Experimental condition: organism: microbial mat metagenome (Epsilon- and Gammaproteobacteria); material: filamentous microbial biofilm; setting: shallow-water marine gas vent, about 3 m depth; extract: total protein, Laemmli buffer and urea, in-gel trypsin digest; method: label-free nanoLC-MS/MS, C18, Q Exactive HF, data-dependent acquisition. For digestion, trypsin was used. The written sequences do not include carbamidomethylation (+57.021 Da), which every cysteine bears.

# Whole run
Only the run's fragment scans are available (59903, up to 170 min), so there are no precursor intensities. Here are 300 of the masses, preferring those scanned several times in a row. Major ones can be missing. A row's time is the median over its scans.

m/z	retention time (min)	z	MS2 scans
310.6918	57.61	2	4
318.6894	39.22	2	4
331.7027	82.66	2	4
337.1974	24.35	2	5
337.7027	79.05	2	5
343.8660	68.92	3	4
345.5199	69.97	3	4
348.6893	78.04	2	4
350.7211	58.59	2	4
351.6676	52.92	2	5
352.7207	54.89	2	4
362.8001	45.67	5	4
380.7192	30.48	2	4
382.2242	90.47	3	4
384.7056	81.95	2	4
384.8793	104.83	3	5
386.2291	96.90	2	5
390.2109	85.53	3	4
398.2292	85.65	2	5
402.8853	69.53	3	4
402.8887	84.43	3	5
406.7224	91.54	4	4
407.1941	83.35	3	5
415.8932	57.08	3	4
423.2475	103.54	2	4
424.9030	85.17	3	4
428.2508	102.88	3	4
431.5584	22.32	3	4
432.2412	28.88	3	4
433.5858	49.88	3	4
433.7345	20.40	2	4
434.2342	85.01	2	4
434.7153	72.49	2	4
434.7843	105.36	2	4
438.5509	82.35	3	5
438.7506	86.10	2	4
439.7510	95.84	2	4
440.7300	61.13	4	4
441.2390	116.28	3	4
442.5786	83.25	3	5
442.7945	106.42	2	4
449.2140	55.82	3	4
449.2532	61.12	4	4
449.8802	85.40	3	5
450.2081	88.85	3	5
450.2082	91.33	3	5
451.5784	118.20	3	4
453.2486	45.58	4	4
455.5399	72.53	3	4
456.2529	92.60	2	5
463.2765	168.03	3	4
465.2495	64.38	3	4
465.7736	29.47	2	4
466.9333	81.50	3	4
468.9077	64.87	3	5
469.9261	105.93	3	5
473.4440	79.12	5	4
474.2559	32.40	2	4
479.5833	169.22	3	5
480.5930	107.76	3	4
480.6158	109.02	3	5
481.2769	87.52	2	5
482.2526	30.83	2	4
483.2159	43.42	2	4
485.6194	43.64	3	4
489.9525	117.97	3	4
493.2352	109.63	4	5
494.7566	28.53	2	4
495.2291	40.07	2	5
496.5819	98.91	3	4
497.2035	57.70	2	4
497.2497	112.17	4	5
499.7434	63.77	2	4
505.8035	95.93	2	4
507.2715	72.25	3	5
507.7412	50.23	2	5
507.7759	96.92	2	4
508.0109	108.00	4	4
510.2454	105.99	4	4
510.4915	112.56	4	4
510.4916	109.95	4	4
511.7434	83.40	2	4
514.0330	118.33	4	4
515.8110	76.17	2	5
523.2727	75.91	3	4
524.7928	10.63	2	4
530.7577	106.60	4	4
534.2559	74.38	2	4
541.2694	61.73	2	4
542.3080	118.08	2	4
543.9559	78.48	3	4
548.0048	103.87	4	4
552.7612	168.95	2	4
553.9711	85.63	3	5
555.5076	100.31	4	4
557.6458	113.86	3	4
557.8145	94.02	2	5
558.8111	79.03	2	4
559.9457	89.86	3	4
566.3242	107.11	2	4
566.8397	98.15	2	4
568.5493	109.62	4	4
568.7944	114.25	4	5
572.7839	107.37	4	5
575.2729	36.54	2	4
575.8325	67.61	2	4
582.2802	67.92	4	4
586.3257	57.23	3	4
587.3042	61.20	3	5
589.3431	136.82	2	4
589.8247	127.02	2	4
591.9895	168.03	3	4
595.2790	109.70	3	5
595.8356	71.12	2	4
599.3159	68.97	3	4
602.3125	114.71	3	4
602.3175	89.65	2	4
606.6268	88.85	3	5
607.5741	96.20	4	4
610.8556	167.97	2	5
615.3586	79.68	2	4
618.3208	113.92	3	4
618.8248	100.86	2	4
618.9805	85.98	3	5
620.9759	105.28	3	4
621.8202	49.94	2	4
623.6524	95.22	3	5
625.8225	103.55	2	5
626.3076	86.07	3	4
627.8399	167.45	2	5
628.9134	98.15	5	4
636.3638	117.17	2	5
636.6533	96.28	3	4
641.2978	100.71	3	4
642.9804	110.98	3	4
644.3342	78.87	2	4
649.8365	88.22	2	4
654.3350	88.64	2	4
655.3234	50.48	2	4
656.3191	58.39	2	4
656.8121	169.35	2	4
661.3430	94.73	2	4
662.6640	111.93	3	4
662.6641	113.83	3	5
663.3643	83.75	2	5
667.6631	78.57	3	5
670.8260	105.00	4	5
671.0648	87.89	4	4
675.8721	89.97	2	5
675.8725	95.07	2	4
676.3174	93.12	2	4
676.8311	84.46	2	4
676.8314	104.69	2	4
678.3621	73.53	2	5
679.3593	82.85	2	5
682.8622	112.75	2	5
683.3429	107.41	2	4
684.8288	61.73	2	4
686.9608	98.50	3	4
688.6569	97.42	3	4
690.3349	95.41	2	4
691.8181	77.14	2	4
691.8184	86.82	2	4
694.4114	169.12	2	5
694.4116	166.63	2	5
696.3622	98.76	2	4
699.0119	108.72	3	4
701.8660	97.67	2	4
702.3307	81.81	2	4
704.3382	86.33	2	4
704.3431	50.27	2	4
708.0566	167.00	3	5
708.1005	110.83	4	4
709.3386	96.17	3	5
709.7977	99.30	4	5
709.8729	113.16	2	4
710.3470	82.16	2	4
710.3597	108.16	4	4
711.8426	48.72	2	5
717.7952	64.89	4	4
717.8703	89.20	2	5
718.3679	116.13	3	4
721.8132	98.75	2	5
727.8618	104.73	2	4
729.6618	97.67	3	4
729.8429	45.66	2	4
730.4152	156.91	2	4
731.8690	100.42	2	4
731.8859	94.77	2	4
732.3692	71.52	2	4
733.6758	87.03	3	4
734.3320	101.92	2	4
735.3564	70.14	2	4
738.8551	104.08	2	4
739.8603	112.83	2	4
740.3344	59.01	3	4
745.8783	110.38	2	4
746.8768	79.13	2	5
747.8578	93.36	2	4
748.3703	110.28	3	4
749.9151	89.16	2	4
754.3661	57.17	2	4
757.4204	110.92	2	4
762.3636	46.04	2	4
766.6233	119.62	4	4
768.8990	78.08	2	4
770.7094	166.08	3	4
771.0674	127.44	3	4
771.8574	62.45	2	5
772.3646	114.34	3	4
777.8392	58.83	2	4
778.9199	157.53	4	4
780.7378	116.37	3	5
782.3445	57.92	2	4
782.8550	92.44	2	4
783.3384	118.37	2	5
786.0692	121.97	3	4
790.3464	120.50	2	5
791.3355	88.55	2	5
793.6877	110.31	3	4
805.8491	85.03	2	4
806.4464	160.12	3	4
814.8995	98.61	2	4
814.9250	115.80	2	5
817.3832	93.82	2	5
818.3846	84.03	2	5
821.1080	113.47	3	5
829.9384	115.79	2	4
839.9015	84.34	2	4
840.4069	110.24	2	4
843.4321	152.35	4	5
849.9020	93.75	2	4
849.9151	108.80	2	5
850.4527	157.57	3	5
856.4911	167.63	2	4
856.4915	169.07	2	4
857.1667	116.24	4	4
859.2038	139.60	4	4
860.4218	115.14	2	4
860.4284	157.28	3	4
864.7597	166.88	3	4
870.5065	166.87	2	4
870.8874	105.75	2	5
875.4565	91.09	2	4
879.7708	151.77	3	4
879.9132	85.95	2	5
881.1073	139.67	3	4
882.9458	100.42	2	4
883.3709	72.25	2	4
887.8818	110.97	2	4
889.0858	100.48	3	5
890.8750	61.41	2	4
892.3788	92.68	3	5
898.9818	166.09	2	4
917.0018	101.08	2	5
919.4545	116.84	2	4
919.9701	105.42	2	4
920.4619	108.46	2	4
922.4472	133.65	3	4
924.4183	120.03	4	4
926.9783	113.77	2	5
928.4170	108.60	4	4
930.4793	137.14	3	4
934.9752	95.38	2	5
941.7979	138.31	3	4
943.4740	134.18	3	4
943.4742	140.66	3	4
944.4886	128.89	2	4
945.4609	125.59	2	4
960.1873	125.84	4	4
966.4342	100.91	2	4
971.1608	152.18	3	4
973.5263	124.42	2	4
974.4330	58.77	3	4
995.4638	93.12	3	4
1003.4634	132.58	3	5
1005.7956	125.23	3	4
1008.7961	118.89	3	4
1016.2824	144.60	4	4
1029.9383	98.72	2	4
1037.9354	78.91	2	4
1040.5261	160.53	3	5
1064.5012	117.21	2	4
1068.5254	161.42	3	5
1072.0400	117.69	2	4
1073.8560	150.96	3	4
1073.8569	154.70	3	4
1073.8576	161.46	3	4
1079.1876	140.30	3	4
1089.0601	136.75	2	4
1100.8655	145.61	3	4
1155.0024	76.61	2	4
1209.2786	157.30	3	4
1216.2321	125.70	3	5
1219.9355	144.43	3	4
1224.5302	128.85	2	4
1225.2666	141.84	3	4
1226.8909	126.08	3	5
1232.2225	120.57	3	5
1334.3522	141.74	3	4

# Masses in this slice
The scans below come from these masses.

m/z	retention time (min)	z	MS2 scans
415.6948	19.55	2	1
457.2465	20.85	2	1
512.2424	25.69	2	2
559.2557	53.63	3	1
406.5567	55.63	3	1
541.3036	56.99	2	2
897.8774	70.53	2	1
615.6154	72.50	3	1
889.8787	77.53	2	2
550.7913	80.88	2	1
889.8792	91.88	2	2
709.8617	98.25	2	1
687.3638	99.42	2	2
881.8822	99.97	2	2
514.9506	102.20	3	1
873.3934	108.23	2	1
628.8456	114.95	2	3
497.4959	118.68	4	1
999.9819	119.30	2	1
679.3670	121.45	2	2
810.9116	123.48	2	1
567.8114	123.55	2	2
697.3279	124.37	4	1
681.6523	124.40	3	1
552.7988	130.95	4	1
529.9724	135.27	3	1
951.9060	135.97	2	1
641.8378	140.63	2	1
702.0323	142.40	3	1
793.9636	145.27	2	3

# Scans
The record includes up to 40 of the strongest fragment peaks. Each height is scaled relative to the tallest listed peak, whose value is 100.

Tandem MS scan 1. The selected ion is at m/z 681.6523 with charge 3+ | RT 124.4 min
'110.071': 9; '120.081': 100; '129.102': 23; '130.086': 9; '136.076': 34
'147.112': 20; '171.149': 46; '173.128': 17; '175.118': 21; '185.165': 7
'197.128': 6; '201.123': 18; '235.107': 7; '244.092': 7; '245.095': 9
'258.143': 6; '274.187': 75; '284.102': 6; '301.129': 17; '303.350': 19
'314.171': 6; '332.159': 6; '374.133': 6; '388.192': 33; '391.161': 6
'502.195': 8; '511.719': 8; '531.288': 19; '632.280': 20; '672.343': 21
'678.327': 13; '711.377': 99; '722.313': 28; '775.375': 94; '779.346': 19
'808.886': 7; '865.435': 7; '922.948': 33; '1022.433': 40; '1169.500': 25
Ranked matches: {"YHPAYFQDFVPMSADVR": 0.99}
Explained peaks: 120.081 is immonium F | 775.375 is y(7) | 274.187 is y(2) | 1022.433 is b(8) | 136.076 is immonium Y | 388.192 is y(7)++ | 722.313 is int(PAYFQD) | 1169.500 is b(9) | 175.118 is y(1) | 632.280 is b(5) | 779.346 is b(6) | 301.129 is b(2) | 678.327 is y(6) | 110.071 is immonium H | 511.719 is b(8)++ | 502.195 is int(PMSAD) | 235.107 is int(AY) | 244.092 is int(QD) | 391.161 is int(FQD) | 197.128 is int(VP) | 332.159 is int(PAY)

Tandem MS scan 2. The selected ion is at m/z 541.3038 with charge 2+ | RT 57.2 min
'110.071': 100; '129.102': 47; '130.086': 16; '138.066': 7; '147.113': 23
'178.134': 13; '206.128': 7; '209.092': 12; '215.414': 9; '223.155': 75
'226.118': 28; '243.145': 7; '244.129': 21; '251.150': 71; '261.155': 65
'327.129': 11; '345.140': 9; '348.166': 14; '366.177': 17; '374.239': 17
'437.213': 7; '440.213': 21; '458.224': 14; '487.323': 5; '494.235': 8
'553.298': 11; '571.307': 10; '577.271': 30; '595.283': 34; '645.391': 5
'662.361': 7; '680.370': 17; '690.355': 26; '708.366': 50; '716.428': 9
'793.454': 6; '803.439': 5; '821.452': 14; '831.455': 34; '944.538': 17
Ranked matches: {"HLDAGTLLNK": 0.99}
Explained peaks: 110.071 is immonium H | 223.155 is a(2) | 251.150 is b(2) | 261.155 is y(2) | 708.366 is b(7) | 129.102 is y(1)-H2O | 831.455 is y(8) | 595.283 is b(6) | 577.271 is b(6)-H2O | 690.355 is b(7)-H2O | 147.113 is y(1) | 244.129 is y(2)-NH3 | 374.239 is y(3) | 944.538 is y(9) | 680.370 is a(7) | 366.177 is b(3) | 130.086 is y(1)-NH3 | 348.166 is b(3)-H2O | 821.452 is b(8) | 716.428 is y(7) | 345.140 is int(DAGT) | 494.235 is b(5) | 243.145 is y(2)-H2O | 437.213 is b(4) | 793.454 is a(8) | 645.391 is y(6) | 803.439 is b(8)-H2O | 487.323 is y(4)

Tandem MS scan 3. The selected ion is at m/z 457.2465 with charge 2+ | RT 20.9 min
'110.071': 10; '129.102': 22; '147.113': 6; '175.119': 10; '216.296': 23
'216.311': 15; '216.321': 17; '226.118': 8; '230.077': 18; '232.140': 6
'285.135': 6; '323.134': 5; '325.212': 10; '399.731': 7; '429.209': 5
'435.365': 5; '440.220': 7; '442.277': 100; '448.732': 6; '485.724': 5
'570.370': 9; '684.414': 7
Ranked matches: {"DNNKPIGR": 0.99}
Explained peaks: 442.277 is y(4) | 230.077 is b(2) | 175.119 is y(1) | 570.370 is y(5) | 399.731 is y(7)++ | 684.414 is y(6) | 232.140 is y(2) | 285.135 is b(5)++ | 448.732 is prec-NH3++

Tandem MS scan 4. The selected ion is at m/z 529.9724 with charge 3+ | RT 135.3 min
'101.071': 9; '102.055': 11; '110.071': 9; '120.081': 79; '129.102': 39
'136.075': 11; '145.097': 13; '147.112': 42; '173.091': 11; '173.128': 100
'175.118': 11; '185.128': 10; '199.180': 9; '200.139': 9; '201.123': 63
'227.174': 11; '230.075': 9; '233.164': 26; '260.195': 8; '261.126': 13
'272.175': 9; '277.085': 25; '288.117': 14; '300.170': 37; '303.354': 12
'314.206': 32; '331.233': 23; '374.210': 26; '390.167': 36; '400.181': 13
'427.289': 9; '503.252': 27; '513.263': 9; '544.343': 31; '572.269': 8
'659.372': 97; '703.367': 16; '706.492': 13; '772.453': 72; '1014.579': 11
Ranked matches: {"TVIIM[Oxidation]ELIN[Deamidated]NVALK": 0.98}
Explained peaks: 173.128 is a(2) | 659.372 is y(6) | 772.453 is y(7) | 201.123 is b(2) | 147.112 is y(1) | 129.102 is y(1)-H2O | 390.167 is int(IM[Oxidation]E) | 314.206 is b(3) | 544.343 is y(5) | 503.252 is int(IIM[Oxidation]E) | 374.210 is int(IIM[Oxidation]) | 277.085 is int(M[Oxidation]E) | 331.233 is y(3) | 703.367 is b(6) | 400.181 is int(N[Deamidated]NVA) | 261.126 is int(IM[Oxidation]) | 102.055 is immonium E | 1014.579 is y(9) | 227.174 is int(II) | 185.128 is int(AL) | 230.075 is int(N[Deamidated]N) | 199.180 is int(II-CO) | 427.289 is b(4) | 260.195 is y(2)

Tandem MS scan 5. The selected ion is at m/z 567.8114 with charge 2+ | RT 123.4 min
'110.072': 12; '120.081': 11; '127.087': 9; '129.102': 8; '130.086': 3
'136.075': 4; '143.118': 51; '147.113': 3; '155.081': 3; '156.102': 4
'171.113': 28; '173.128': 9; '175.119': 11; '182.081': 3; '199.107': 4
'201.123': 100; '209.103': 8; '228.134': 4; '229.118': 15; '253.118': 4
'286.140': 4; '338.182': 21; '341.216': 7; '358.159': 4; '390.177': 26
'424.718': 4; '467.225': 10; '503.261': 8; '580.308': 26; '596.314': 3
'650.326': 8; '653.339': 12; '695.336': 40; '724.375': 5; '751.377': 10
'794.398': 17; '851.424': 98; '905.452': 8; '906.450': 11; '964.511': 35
Ranked matches: {"GILGVDLEYR": 0.99}
Explained peaks: 201.123 is int(DL-CO) | 851.424 is y(7) | 143.118 is a(2) | 695.336 is y(5) | 964.511 is y(8) | 171.113 is b(2) | 580.308 is y(4) | 338.182 is y(2) | 794.398 is y(6) | 229.118 is int(DL) | 175.119 is y(1) | 467.225 is y(3) | 341.216 is b(4) | 136.075 is immonium Y | 358.159 is int(DLE)

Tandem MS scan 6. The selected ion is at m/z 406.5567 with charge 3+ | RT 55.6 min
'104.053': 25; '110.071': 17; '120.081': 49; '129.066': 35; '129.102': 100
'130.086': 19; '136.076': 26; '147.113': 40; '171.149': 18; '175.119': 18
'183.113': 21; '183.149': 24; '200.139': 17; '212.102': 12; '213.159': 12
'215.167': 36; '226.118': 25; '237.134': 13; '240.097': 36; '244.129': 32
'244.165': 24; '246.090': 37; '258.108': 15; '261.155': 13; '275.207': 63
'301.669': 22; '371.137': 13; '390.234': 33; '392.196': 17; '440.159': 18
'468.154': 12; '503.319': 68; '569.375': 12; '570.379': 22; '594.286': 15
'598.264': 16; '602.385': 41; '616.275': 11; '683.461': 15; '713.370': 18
Ranked matches: {"EQMNIVIDKK": 0.99}
Explained peaks: 129.102 is y(1)-H2O | 503.319 is y(4) | 275.207 is y(2) | 602.385 is y(5) | 147.113 is y(1) | 240.097 is b(2)-H2O | 390.234 is y(3) | 104.053 is immonium M | 130.086 is y(1)-NH3 | 598.264 is b(5)-H2O | 258.108 is b(2) | 371.137 is b(3)-H2O | 616.275 is b(5)

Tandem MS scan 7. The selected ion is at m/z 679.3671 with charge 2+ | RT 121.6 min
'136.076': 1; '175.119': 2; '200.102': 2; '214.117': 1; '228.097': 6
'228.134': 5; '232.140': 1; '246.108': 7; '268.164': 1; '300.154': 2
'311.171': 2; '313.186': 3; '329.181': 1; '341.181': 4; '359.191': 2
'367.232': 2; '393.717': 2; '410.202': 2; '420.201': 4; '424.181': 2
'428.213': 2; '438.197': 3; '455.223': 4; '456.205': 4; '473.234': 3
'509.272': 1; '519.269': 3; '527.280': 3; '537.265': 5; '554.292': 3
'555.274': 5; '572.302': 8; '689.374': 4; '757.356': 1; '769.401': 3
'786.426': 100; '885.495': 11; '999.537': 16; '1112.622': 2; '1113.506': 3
Ranked matches: {"SGTLNVPGIVGMGR": 0.99}
Explained peaks: 786.426 is y(8) | 999.537 is y(10) | 885.495 is y(9) | 572.302 is b(6) | 246.108 is b(3) | 228.097 is b(3)-H2O | 228.134 is int(LN) | 555.274 is b(6)-NH3 | 420.201 is y(4) | 456.205 is b(5)-NH3 | 455.223 is b(5)-H2O | 341.181 is b(4)-H2O | 689.374 is y(7) | 519.269 is y(5) | 554.292 is b(6)-H2O | 473.234 is b(5) | 769.401 is y(8)-NH3 | 175.119 is y(1) | 1112.622 is y(11) | 393.717 is y(8)++ | 367.232 is int(VPGI) | 311.171 is int(NVP) | 359.191 is b(4) | 214.117 is int(NV) | 329.181 is int(TLN) | 232.140 is y(2) | 268.164 is int(PGI)

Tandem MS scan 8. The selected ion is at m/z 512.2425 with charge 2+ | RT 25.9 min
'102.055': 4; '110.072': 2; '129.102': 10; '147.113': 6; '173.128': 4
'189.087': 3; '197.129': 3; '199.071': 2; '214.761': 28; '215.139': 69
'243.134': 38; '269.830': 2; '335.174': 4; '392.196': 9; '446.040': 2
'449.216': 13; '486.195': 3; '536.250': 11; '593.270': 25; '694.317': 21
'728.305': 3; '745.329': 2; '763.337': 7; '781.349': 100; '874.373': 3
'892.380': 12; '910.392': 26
Ranked matches: {"IESTGSGGGMK": 0.99}
Explained peaks: 781.349 is y(9) | 215.139 is a(2) | 243.134 is b(2) | 910.392 is y(10) | 593.270 is y(7) | 694.317 is y(8) | 449.216 is y(5) | 892.380 is y(10)-H2O | 536.250 is y(6) | 129.102 is y(1)-H2O | 392.196 is y(4) | 763.337 is y(9)-H2O | 147.113 is y(1) | 102.055 is immonium E | 335.174 is y(3) | 189.087 is int(ST)

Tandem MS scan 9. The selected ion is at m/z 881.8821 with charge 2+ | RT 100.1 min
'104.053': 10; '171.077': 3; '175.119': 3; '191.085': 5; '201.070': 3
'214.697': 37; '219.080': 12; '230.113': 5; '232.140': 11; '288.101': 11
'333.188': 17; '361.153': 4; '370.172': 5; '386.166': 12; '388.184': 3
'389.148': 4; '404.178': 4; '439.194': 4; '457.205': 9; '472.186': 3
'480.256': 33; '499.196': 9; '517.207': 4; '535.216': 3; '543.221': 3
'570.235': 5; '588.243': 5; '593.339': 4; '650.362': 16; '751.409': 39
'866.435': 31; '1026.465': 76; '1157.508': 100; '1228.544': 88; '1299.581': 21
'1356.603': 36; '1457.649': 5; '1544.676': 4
Ranked matches: {"MSSTGAAMCDTGIFTGR": 0.99}
Explained peaks: 1157.508 is y(10) | 1228.544 is y(11) | 1026.465 is y(9) | 751.409 is y(7) | 1356.603 is y(13) | 480.256 is y(4) | 866.435 is y(8) | 1299.581 is y(12) | 333.188 is y(3) | 650.362 is y(6) | 219.080 is b(2) | 232.140 is y(2) | 288.101 is b(3)-H2O | 104.053 is immonium M | 588.243 is b(7)-H2O | 1457.649 is y(14) | 230.113 is int(TGA) | 191.085 is a(2) | 1544.676 is y(15) | 517.207 is b(6)-H2O | 389.148 is b(4)-H2O | 593.339 is y(5) | 535.216 is b(6) | 201.070 is b(2)-H2O | 175.119 is y(1)

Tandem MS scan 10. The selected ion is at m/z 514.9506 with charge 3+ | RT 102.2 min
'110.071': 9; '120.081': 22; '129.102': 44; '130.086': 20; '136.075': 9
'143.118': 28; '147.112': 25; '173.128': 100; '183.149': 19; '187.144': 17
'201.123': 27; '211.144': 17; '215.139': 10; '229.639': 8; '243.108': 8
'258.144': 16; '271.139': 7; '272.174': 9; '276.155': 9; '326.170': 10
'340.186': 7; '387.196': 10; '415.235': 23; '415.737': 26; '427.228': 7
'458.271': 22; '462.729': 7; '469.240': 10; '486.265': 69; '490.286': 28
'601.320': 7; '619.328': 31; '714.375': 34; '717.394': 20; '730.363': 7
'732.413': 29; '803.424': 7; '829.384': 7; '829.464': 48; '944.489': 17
Ranked matches: {"SKGNVIDPLETIEK": 0.99}
Explained peaks: 486.265 is b(5) | 829.464 is y(7) | 129.102 is y(1)-H2O | 714.375 is b(7) | 619.328 is y(5) | 732.413 is y(6) | 490.286 is y(4) | 147.112 is y(1) | 415.235 is y(7)++ | 458.271 is a(5) | 130.086 is y(1)-NH3 | 183.149 is int(PL-CO) | 944.489 is y(8) | 211.144 is int(PL) | 187.144 is int(TI-CO) | 258.144 is y(2)-H2O | 469.240 is b(5)-NH3 | 326.170 is int(IDP) | 215.139 is int(TI) | 387.196 is b(4) | 276.155 is y(2) | 271.139 is int(GNV) | 601.320 is y(5)-H2O | 340.186 is int(PLE)

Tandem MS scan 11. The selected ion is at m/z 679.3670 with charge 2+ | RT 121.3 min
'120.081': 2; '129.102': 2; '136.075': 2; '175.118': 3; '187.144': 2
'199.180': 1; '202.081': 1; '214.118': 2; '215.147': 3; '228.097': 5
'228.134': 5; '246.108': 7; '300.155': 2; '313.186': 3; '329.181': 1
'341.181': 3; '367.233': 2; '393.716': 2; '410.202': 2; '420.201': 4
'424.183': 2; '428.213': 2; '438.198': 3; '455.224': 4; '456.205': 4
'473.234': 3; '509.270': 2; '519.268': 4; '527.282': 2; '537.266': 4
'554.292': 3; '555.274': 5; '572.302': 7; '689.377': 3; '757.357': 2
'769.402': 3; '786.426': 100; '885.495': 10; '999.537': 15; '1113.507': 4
Same precursor as scan 7 and at about the same time. The peaks in common include that scan's y(1), y(4), y(5), y(7), y(8), y(8)++, y(9) and y(10).
Ranked matches: {"SGTLNVPGIVGMGR": 0.99}
Explained peaks: 786.426 is y(8) | 999.537 is y(10) | 885.495 is y(9) | 246.108 is b(3) | 572.302 is b(6) | 228.097 is b(3)-H2O | 228.134 is int(LN) | 555.274 is b(6)-NH3 | 456.205 is b(5)-NH3 | 519.268 is y(5) | 455.224 is b(5)-H2O | 420.201 is y(4) | 341.181 is b(4)-H2O | 689.377 is y(7) | 175.118 is y(1) | 473.234 is b(5) | 554.292 is b(6)-H2O | 769.402 is y(8)-NH3 | 393.716 is y(8)++ | 367.233 is int(VPGI) | 214.118 is int(NV) | 329.181 is int(TLN)

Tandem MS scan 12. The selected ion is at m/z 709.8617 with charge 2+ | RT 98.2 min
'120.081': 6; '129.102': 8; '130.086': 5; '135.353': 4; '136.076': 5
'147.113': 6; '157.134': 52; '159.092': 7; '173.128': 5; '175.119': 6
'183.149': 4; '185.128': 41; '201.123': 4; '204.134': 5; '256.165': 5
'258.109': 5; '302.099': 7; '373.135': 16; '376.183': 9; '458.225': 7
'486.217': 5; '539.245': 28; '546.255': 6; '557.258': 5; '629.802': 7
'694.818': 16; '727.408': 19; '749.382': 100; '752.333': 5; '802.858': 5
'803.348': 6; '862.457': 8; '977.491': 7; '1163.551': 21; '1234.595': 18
Ranked matches: {"ALAGEDIPIYGDGK": 0.99}
Explained peaks: 749.382 is y(7) | 157.134 is a(2) | 185.128 is b(2) | 539.245 is y(5) | 1163.551 is y(11) | 1234.595 is y(12) | 373.135 is int(AGED) | 376.183 is y(4) | 129.102 is y(1)-H2O | 302.099 is int(GED) | 977.491 is y(9) | 546.255 is int(PIYGD) | 147.113 is y(1) | 204.134 is y(2) | 557.258 is b(6) | 256.165 is b(3) | 258.109 is int(AGE) | 136.076 is immonium Y | 130.086 is y(1)-NH3

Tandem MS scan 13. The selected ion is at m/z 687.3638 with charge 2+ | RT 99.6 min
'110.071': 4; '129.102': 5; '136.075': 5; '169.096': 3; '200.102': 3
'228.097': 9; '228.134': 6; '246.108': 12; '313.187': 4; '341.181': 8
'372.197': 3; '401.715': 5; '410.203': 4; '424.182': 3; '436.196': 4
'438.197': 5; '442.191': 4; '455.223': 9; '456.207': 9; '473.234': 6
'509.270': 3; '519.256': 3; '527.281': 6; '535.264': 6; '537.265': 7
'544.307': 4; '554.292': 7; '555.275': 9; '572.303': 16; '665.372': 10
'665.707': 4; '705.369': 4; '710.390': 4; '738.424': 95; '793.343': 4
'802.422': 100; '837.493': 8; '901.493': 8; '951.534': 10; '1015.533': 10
Against scan 7, the neutral mass is about 15.99 Da heavier. Recurring here: that scan's b(3), b(5) and b(6). Moved by the same mass, divided by the ion's charge: scan 7's y(4) to 436.196, y(5) to 535.264, y(7) to 705.369, y(8) to 802.422, y(8)++ to 401.715.
Ranked matches: {"SGTLNVPGIVGM[Oxidation]GR": 0.99}
Explained peaks: 802.422 is y(8) | 738.424 is y(8)-CH4SO | 572.303 is b(6) | 246.108 is b(3) | 1015.533 is y(10) | 951.534 is y(10)-CH4SO | 555.275 is b(6)-NH3 | 228.097 is b(3)-H2O | 456.207 is b(5)-NH3 | 455.223 is b(5)-H2O | 837.493 is y(9)-CH4SO | 901.493 is y(9) | 341.181 is b(4)-H2O | 554.292 is b(6)-H2O | 228.134 is int(LN) | 535.264 is y(5) | 473.234 is b(5) | 401.715 is y(8)++ | 705.369 is y(7) | 436.196 is y(4) | 544.307 is a(6) | 372.197 is y(4)-CH4SO

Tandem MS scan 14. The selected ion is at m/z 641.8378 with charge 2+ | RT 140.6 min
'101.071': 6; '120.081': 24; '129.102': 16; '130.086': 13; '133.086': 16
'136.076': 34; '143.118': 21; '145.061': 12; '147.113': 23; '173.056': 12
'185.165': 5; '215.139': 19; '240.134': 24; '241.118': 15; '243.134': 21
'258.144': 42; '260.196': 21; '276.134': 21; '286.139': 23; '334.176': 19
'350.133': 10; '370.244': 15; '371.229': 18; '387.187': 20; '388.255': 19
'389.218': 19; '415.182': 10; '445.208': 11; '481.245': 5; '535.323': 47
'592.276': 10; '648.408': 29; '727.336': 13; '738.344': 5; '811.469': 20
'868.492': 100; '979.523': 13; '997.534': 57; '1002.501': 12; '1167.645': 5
Ranked matches: {"DGIEGIEFFKK": 0.95}
Explained peaks: 868.492 is y(7) | 997.534 is y(8) | 258.144 is a(3) | 120.081 is immonium F | 286.139 is b(3) | 147.113 is y(1) | 243.134 is int(IE) | 811.469 is y(6) | 387.187 is a(4) | 215.139 is int(IE-CO) | 129.102 is y(1)-H2O | 979.523 is y(8)-H2O | 130.086 is y(1)-NH3 | 173.056 is b(2) | 145.061 is a(2) | 415.182 is b(4) | 1167.645 is y(10)

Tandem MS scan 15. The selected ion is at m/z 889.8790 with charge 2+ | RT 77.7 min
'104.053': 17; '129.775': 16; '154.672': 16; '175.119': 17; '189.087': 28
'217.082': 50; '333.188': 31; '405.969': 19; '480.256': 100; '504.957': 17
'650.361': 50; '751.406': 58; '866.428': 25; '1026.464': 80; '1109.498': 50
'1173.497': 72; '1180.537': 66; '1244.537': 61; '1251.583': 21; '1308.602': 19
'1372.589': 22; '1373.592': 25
Compared with scan 9, this peptide measures about 15.99 Da heavier. The peaks in common include that scan's y(1), y(3), y(4), y(6), y(7), y(8) and y(9). Moved by the same mass: that scan's y(10) to 1173.497, y(11) to 1244.537, y(13) to 1372.589.
Ranked matches: {"MSSTGAAM[Oxidation]CDTGIFTGR": 0.99}
Explained peaks: 480.256 is y(4) | 1026.464 is y(9) | 1173.497 is y(10) | 1180.537 is y(11)-CH4SO | 1244.537 is y(11) | 751.406 is y(7) | 1109.498 is y(10)-CH4SO | 650.361 is y(6) | 217.082 is int(DT) | 333.188 is y(3) | 189.087 is int(ST) | 1373.592 is y(13) isotope | 866.428 is y(8) | 1372.589 is y(13) | 1251.583 is y(12)-CH4SO | 1308.602 is y(13)-CH4SO | 175.119 is y(1) | 104.053 is immonium M

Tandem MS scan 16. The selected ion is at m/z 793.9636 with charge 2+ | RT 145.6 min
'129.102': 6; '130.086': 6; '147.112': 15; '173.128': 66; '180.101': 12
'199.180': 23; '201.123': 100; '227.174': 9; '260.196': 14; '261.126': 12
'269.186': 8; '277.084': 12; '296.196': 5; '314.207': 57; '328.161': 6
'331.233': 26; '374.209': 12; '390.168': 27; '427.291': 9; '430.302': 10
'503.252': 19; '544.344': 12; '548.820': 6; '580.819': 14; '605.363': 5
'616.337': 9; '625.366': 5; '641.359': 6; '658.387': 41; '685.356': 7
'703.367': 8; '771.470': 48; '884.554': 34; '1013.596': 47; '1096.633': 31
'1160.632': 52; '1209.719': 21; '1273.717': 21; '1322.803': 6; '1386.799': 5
Relative to scan 4, the neutral mass is about 0.98 Da lighter. The peaks in common include that scan's b(2), b(3), b(4), b(6), y(1), y(2), y(3) and y(5). Shifted by that mass: scan 4's y(6) to 658.387, y(7) to 771.470, y(9) to 1013.596.
Ranked matches: {"TVIIM[Oxidation]ELINNVALK": 0.99}
Explained peaks: 201.123 is b(2) | 173.128 is a(2) | 314.207 is b(3) | 1160.632 is y(10) | 771.470 is y(7) | 1013.596 is y(9) | 658.387 is y(6) | 884.554 is y(8) | 1096.633 is y(10)-CH4SO | 390.168 is int(IM[Oxidation]E) | 331.233 is y(3) | 199.180 is int(II-CO) | 1273.717 is y(11) | 1209.719 is y(11)-CH4SO | 503.252 is int(IIM[Oxidation]E) | 147.112 is y(1) | 260.196 is y(2) | 580.819 is y(10)++ | 261.126 is int(IM[Oxidation]) | 544.344 is y(5) | 277.084 is int(M[Oxidation]E) | 374.209 is int(IIM[Oxidation]) | 430.302 is y(4) | 427.291 is b(4) | 227.174 is int(II) | 703.367 is b(6) | 685.356 is b(6)-H2O | 130.086 is y(1)-NH3 | 548.820 is y(10)-CH4SO++ | 328.161 is int(NNV) | 641.359 is y(6)-NH3 | 1322.803 is y(12)-CH4SO | 129.102 is y(1)-H2O | 1386.799 is y(12) | 296.196 is b(3)-H2O

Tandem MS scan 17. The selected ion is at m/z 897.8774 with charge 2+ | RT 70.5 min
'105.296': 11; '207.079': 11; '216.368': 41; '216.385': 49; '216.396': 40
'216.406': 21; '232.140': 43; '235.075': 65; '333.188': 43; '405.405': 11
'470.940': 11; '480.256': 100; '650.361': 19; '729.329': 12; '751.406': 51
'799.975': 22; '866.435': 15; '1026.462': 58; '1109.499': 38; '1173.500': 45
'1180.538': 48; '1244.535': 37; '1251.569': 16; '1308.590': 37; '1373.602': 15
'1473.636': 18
Against scan 15, the neutral mass is about 16.00 Da heavier. The peaks in common include that scan's y(3), y(4), y(6), y(7), y(8), y(9), y(10) and y(11).
Ranked matches: {"M[Oxidation]SSTGAAM[Oxidation]CDTGIFTGR": 0.99}
Explained peaks: 480.256 is y(4) | 235.075 is b(2) | 1026.462 is y(9) | 751.406 is y(7) | 1180.538 is y(11)-CH4SO | 1173.500 is y(10) | 333.188 is y(3) | 232.140 is y(2) | 1109.499 is y(10)-CH4SO | 1244.535 is y(11) | 1308.590 is y(13)-CH4SO | 650.361 is y(6) | 1473.636 is y(14) | 1251.569 is y(12)-CH4SO | 866.435 is y(8) | 207.079 is a(2)

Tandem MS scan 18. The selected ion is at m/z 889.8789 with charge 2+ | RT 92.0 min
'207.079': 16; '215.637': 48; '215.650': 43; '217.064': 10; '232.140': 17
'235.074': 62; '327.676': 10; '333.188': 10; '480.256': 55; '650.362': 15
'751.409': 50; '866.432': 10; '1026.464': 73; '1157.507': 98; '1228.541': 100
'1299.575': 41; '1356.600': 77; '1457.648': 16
Same precursor as scan 15, but 14 min later. A modification may sit on another residue here, which would move the fragments between the two sites. The peaks in common include that scan's y(3), y(4), y(6), y(7), y(8) and y(9).
Ranked matches: {"M[Oxidation]SSTGAAMCDTGIFTGR": 0.99}
Explained peaks: 1228.541 is y(11) | 1157.507 is y(10) | 1356.600 is y(13) | 1026.464 is y(9) | 235.074 is b(2) | 480.256 is y(4) | 751.409 is y(7) | 1299.575 is y(12) | 232.140 is y(2) | 207.079 is a(2) | 1457.648 is y(14) | 650.362 is y(6) | 217.064 is b(2)-H2O | 866.432 is y(8) | 333.188 is y(3)

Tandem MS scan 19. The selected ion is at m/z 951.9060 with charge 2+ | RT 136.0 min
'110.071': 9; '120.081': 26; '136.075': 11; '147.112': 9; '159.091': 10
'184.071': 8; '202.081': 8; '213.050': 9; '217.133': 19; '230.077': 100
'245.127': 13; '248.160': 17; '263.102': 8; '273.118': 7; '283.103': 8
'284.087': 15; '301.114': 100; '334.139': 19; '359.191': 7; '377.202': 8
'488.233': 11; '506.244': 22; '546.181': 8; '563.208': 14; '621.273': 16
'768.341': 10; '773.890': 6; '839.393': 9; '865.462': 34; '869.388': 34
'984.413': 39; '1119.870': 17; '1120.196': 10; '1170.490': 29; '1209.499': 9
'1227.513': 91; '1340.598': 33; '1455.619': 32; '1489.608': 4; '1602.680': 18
Ranked matches: no reliable match

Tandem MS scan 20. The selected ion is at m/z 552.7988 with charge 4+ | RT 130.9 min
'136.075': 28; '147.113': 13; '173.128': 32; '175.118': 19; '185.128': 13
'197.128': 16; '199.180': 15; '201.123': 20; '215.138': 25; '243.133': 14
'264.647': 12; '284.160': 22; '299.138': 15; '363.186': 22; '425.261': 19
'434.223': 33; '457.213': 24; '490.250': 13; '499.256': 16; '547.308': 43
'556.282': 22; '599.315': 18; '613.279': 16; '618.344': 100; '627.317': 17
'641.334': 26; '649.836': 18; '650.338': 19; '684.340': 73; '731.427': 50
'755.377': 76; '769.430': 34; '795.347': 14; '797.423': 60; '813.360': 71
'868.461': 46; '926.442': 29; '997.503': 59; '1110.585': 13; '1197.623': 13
Ranked matches: {"GRDQVAGLLTSIE[Methyl]VNSEHIR": 0.55}
Explained peaks: 755.377 is y(6) | 684.340 is b(7) | 797.423 is b(8) | 997.503 is y(8) | 769.430 is a(8) | 173.128 is int(SI-CO) | 641.334 is y(5) | 215.138 is int(LT) | 457.213 is b(4) | 556.282 is b(5) | 201.123 is int(SI) | 650.338 is y(11)++ isotope | 175.118 is y(1) | 425.261 is y(3) | 649.836 is y(11)++ | 599.315 is y(10)++ | 627.317 is b(6) | 499.256 is y(8)++ | 197.128 is int(LT-H2O) | 243.133 is int(E[Methyl]V) | 1197.623 is y(10) | 490.250 is y(8)-H2O++ | 1110.585 is y(9)

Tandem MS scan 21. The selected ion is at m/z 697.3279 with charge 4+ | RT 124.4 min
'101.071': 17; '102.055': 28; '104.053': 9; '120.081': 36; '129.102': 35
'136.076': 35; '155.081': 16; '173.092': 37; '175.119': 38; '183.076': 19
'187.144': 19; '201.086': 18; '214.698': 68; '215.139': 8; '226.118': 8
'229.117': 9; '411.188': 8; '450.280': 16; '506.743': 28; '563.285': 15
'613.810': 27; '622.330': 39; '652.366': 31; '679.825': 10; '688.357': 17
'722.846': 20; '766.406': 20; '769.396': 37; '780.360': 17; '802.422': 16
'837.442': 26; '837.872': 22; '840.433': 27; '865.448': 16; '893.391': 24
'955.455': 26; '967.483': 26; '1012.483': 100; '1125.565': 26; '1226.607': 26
Ranked matches: {"EALDKLNAEQDDSMTLGDAFGDFKR": 0.99}
Explained peaks: 1012.483 is y(9) | 622.330 is y(5) | 175.119 is y(1) | 173.092 is a(2) | 769.396 is y(6) | 120.081 is immonium F | 652.366 is b(6)-H2O | 102.055 is a(1) | 506.743 is y(9)++ | 613.810 is y(11)++ | 840.433 is y(7) | 1226.607 is y(11) | 1125.565 is y(10) | 955.455 is y(8) | 837.442 is b(8)-H2O | 893.391 is y(16)-NH3++ | 837.872 is y(15)++ | 766.406 is b(7)-H2O | 722.846 is y(13)++ | 187.144 is int(TL-CO) | 183.076 is b(2)-H2O | 201.086 is b(2) | 101.071 is immonium Q | 780.360 is y(14)++ | 450.280 is y(3) | 563.285 is y(10)++ | 104.053 is immonium M | 229.117 is int(LD) | 411.188 is b(4)-H2O | 215.139 is int(TL)

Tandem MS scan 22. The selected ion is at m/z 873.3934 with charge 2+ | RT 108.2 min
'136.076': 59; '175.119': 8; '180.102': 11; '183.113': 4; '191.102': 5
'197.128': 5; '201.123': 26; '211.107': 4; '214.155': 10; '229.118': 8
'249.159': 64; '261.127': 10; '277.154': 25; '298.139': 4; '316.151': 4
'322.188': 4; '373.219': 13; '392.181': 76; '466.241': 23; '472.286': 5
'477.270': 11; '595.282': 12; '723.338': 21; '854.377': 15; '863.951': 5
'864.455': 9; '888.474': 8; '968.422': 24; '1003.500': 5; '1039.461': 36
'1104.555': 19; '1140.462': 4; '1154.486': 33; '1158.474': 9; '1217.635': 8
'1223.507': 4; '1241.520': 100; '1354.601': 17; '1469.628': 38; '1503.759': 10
Ranked matches: {"YLDISDANMQEGSFR": 0.99}
Explained peaks: 1241.520 is y(11) | 392.181 is b(3) | 249.159 is a(2) | 136.076 is immonium Y | 1469.628 is y(13) | 1039.461 is y(9) | 1154.486 is y(10) | 201.123 is int(IS) | 277.154 is b(2) | 968.422 is y(8) | 466.241 is y(4) | 723.338 is y(6) | 1354.601 is y(12) | 854.377 is y(7) | 595.282 is y(5) | 229.118 is int(LD) | 175.119 is y(1) | 298.139 is int(DIS-H2O) | 316.151 is int(DIS) | 1223.507 is y(11)-H2O | 183.113 is int(IS-H2O) | 322.188 is y(2)

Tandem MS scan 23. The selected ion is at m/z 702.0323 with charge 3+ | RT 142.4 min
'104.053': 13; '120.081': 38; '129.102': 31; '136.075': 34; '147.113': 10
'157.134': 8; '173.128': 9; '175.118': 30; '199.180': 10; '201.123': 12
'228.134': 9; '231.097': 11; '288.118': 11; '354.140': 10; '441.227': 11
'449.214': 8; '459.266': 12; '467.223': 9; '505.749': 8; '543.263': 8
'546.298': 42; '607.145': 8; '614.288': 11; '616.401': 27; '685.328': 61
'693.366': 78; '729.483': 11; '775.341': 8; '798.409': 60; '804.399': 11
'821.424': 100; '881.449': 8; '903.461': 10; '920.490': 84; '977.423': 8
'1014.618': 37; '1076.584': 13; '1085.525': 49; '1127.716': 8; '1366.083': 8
Ranked matches: {"DHTIFAITEGVVQFSNVAR": 0.99}
Explained peaks: 821.424 is y(7) | 920.490 is y(8) | 693.366 is y(6) | 685.328 is b(6) | 798.409 is b(7) | 1085.525 is b(10) | 546.298 is y(5) | 120.081 is immonium F | 175.118 is y(1) | 1076.584 is y(10) | 459.266 is y(4) | 441.227 is b(8)-H2O++ | 804.399 is y(7)-NH3 | 614.288 is b(5) | 231.097 is int(TE) | 288.118 is int(TEG) | 903.461 is y(8)-NH3 | 354.140 is b(3) | 467.223 is b(4) | 228.134 is int(VQ) | 505.749 is b(9)-H2O++ | 543.263 is b(10)++ | 881.449 is b(8)-H2O | 449.214 is b(4)-H2O

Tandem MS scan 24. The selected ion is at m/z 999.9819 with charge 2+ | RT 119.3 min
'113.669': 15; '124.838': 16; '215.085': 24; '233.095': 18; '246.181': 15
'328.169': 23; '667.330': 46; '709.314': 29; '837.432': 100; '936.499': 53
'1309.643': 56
Ranked matches: {"MTITNENCVVGIEYEVK": 0.90}
Explained peaks: 837.432 is y(7) | 1309.643 is y(11) | 936.499 is y(8) | 667.330 is y(5) | 215.085 is b(2)-H2O | 328.169 is b(3)-H2O | 233.095 is b(2) | 246.181 is y(2)

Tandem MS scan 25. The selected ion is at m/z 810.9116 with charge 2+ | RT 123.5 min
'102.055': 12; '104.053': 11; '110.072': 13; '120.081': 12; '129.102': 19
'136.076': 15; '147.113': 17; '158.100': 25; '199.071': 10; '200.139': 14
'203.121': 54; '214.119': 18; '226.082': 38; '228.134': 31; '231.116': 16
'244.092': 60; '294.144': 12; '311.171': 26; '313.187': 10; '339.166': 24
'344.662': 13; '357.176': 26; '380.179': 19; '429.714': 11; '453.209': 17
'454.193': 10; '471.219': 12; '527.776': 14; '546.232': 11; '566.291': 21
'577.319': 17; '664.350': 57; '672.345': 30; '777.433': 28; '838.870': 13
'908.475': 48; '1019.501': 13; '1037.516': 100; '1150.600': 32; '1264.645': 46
Ranked matches: {"ENINIEMISTSEIK": 0.99}
Explained peaks: 1037.516 is y(9) | 244.092 is b(2) | 664.350 is y(6) | 908.475 is y(8) | 1264.645 is y(11) | 226.082 is b(2)-H2O | 1150.600 is y(10) | 228.134 is int(NI) | 777.433 is y(7) | 357.176 is b(3) | 339.166 is b(3)-H2O | 566.291 is b(5)-H2O | 129.102 is y(1)-H2O | 147.113 is y(1) | 453.209 is b(4)-H2O | 577.319 is y(5) | 200.139 is int(NI-CO) | 1019.501 is y(9)-H2O | 471.219 is b(4) | 102.055 is a(1) | 104.053 is immonium M | 454.193 is b(4)-NH3

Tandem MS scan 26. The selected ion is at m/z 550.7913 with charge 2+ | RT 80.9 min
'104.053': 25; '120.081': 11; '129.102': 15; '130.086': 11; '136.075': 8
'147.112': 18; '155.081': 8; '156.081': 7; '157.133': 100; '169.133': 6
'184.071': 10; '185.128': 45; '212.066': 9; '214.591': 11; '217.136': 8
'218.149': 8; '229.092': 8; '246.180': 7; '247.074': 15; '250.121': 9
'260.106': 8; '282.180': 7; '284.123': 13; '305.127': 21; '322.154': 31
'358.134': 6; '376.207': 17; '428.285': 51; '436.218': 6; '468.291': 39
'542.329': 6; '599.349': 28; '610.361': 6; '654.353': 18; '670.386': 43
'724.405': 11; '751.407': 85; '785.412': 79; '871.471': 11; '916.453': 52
Ranked matches: {"ALMDAGNPLAK": 0.99}
Explained peaks: 157.133 is a(2) | 785.412 is y(8) | 916.453 is y(9) | 428.285 is y(4) | 185.128 is b(2) | 670.386 is y(7) | 599.349 is y(6) | 104.053 is immonium M | 147.112 is y(1) | 247.074 is int(MD) | 129.102 is y(1)-H2O | 130.086 is y(1)-NH3 | 218.149 is y(2) | 282.180 is int(PLA) | 358.134 is int(DAGN) | 542.329 is y(5)

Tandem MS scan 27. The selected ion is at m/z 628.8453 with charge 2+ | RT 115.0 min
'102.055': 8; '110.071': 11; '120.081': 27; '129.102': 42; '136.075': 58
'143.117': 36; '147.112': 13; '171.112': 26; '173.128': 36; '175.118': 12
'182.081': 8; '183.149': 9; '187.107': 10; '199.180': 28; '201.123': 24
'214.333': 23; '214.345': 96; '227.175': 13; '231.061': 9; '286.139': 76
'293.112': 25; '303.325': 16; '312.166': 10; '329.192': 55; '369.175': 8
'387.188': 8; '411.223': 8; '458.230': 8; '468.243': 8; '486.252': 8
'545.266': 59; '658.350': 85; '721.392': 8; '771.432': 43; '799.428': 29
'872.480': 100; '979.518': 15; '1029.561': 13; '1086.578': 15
Ranked matches: {"GLDVTILSEPGR": 0.99}
Explained peaks: 872.480 is y(8) | 658.350 is y(6) | 286.139 is b(3) | 545.266 is y(5) | 329.192 is y(3) | 771.432 is y(7) | 143.117 is a(2) | 173.128 is int(VT-CO) | 199.180 is int(IL-CO) | 171.112 is b(2) | 201.123 is int(VT) | 1086.578 is y(10) | 227.175 is int(IL) | 175.118 is y(1) | 312.166 is y(3)-NH3 | 486.252 is b(5) | 102.055 is immonium E | 458.230 is y(4) | 468.243 is b(5)-H2O

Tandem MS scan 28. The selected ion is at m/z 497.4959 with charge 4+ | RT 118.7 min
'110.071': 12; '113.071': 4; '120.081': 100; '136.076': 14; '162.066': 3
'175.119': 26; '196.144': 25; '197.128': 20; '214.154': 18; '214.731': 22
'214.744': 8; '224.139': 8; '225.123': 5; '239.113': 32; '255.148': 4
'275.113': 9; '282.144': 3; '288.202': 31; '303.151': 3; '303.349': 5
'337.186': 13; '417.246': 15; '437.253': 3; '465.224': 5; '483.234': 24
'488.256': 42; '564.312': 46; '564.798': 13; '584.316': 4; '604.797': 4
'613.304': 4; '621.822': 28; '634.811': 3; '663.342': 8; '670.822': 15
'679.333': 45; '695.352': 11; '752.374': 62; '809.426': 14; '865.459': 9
Ranked matches: {"HTPFFDNYRPQFYVR": 0.99}
Explained peaks: 120.081 is immonium F | 679.333 is y(10)++ | 239.113 is b(2) | 621.822 is y(9)++ | 175.119 is y(1) | 483.234 is b(4) | 670.822 is y(10)-NH3++ | 136.076 is immonium Y | 809.426 is y(6) | 564.798 is y(8)++ | 110.071 is immonium H | 695.352 is y(5)-NH3 | 465.224 is b(4)-H2O | 584.316 is y(4) | 613.304 is y(9)-NH3++ | 437.253 is y(3)
Further peaks fit a co-eluting peptide: QLGMFELR, charge 2, m/z 497.26; its peaks: 288.202 is y(2) | 417.246 is y(3) | 564.312 is y(4) | 752.374 is y(6) | 865.459 is y(7)

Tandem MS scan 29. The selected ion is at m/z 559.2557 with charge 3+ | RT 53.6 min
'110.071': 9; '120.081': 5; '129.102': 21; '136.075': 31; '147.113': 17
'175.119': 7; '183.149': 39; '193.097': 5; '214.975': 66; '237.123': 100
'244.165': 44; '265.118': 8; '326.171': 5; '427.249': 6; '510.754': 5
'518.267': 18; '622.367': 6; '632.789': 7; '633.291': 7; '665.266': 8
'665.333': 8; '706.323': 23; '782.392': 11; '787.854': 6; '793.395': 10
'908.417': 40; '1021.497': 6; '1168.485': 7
Ranked matches: {"TYFDETHCAIGHPK": 0.99}
Explained peaks: 237.123 is a(2) | 244.165 is y(2) | 136.075 is immonium Y | 706.323 is y(12)++ | 129.102 is y(1)-H2O | 147.113 is y(1) | 782.392 is y(7) | 110.071 is immonium H | 265.118 is b(2) | 633.291 is y(11)++ isotope | 632.789 is y(11)++ | 622.367 is y(6) | 787.854 is y(13)++ | 510.754 is y(9)++ | 120.081 is immonium F

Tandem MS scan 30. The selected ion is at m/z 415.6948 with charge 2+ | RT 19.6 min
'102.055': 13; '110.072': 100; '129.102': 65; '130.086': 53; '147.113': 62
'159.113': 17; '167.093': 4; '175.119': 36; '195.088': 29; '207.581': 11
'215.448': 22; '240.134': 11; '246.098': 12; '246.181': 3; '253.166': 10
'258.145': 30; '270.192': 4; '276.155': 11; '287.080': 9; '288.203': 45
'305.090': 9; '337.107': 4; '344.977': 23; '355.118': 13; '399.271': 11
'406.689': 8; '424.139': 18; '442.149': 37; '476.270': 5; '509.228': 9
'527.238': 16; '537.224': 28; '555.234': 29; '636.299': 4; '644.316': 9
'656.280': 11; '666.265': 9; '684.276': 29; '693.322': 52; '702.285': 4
Ranked matches: {"HGCSLEK": 0.99}
Explained peaks: 110.072 is immonium H | 129.102 is y(1)-H2O | 147.113 is y(1) | 130.086 is y(1)-NH3 | 693.322 is y(6) | 442.149 is b(4) | 258.145 is y(2)-H2O | 555.234 is b(5) | 684.276 is b(6) | 195.088 is b(2) | 537.224 is b(5)-H2O | 424.139 is b(4)-H2O | 527.238 is a(5) | 102.055 is immonium E | 355.118 is b(3) | 276.155 is y(2) | 656.280 is a(6) | 305.090 is int(GCS) | 287.080 is int(GCS-H2O) | 666.265 is b(6)-H2O | 406.689 is prec-H2O++ | 476.270 is y(4) | 337.107 is b(3)-H2O | 167.093 is a(2) | 636.299 is y(5)

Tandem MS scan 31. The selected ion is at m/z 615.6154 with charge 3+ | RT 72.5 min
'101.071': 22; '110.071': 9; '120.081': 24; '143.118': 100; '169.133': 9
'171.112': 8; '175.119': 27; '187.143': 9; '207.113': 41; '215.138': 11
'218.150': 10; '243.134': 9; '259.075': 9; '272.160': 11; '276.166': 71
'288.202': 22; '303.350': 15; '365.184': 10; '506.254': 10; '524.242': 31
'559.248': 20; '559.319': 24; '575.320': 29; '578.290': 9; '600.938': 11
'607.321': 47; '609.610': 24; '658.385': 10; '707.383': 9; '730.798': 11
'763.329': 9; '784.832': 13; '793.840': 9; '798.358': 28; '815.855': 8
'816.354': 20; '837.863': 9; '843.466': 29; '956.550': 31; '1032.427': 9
Ranked matches: {"GITIATSHVEYETETR, carrying a calcium ion in place of two protons (+37.947 Da) at an undetermined site": 0.40}
Explained peaks: 143.118 is a(2) | 276.166 is y(2) | 524.242 is b(10)++ | 798.358 is y(6) | 175.119 is y(1) | 609.610 is prec-H2O+++ | 730.798 is y(12)++ | 215.138 is int(IT) | 272.160 is b(3) | 506.254 is y(4) | 187.143 is int(IT-CO) | 110.071 is immonium H | 837.863 is y(14)++ | 171.112 is b(2)

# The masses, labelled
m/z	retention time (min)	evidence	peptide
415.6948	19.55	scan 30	HGCSLEK
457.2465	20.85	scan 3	DNNKPIGR
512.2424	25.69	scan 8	IESTGSGGGMK
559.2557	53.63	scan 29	TYFDETHCAIGHPK
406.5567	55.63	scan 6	EQMNIVIDKK
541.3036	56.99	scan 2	HLDAGTLLNK
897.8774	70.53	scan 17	M[Oxidation]SSTGAAM[Oxidation]CDTGIFTGR
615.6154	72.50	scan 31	GITIATSHVEYETETR, carrying a calcium ion in place of two protons (+37.947 Da) at an undetermined site (only a guess)
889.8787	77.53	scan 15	MSSTGAAM[Oxidation]CDTGIFTGR
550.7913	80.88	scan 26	ALMDAGNPLAK
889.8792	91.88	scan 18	M[Oxidation]SSTGAAMCDTGIFTGR
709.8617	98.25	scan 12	ALAGEDIPIYGDGK
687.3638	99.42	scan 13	SGTLNVPGIVGM[Oxidation]GR
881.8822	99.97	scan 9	MSSTGAAMCDTGIFTGR
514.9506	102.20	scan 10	SKGNVIDPLETIEK
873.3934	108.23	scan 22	YLDISDANMQEGSFR
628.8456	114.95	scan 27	GLDVTILSEPGR
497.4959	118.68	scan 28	HTPFFDNYRPQFYVR
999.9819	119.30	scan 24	MTITNENCVVGIEYEVK
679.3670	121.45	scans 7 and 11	SGTLNVPGIVGMGR
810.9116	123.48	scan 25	ENINIEMISTSEIK
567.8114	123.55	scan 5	GILGVDLEYR
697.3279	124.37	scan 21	EALDKLNAEQDDSMTLGDAFGDFKR
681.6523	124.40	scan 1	YHPAYFQDFVPMSADVR
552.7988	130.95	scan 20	GRDQVAGLLTSIE[Methyl]VNSEHIR (uncertain)
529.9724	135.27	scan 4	TVIIM[Oxidation]ELIN[Deamidated]NVALK
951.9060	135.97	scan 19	unknown
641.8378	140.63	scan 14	DGIEGIEFFKK
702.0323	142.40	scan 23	DHTIFAITEGVVQFSNVAR
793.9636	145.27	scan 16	TVIIM[Oxidation]ELINNVALK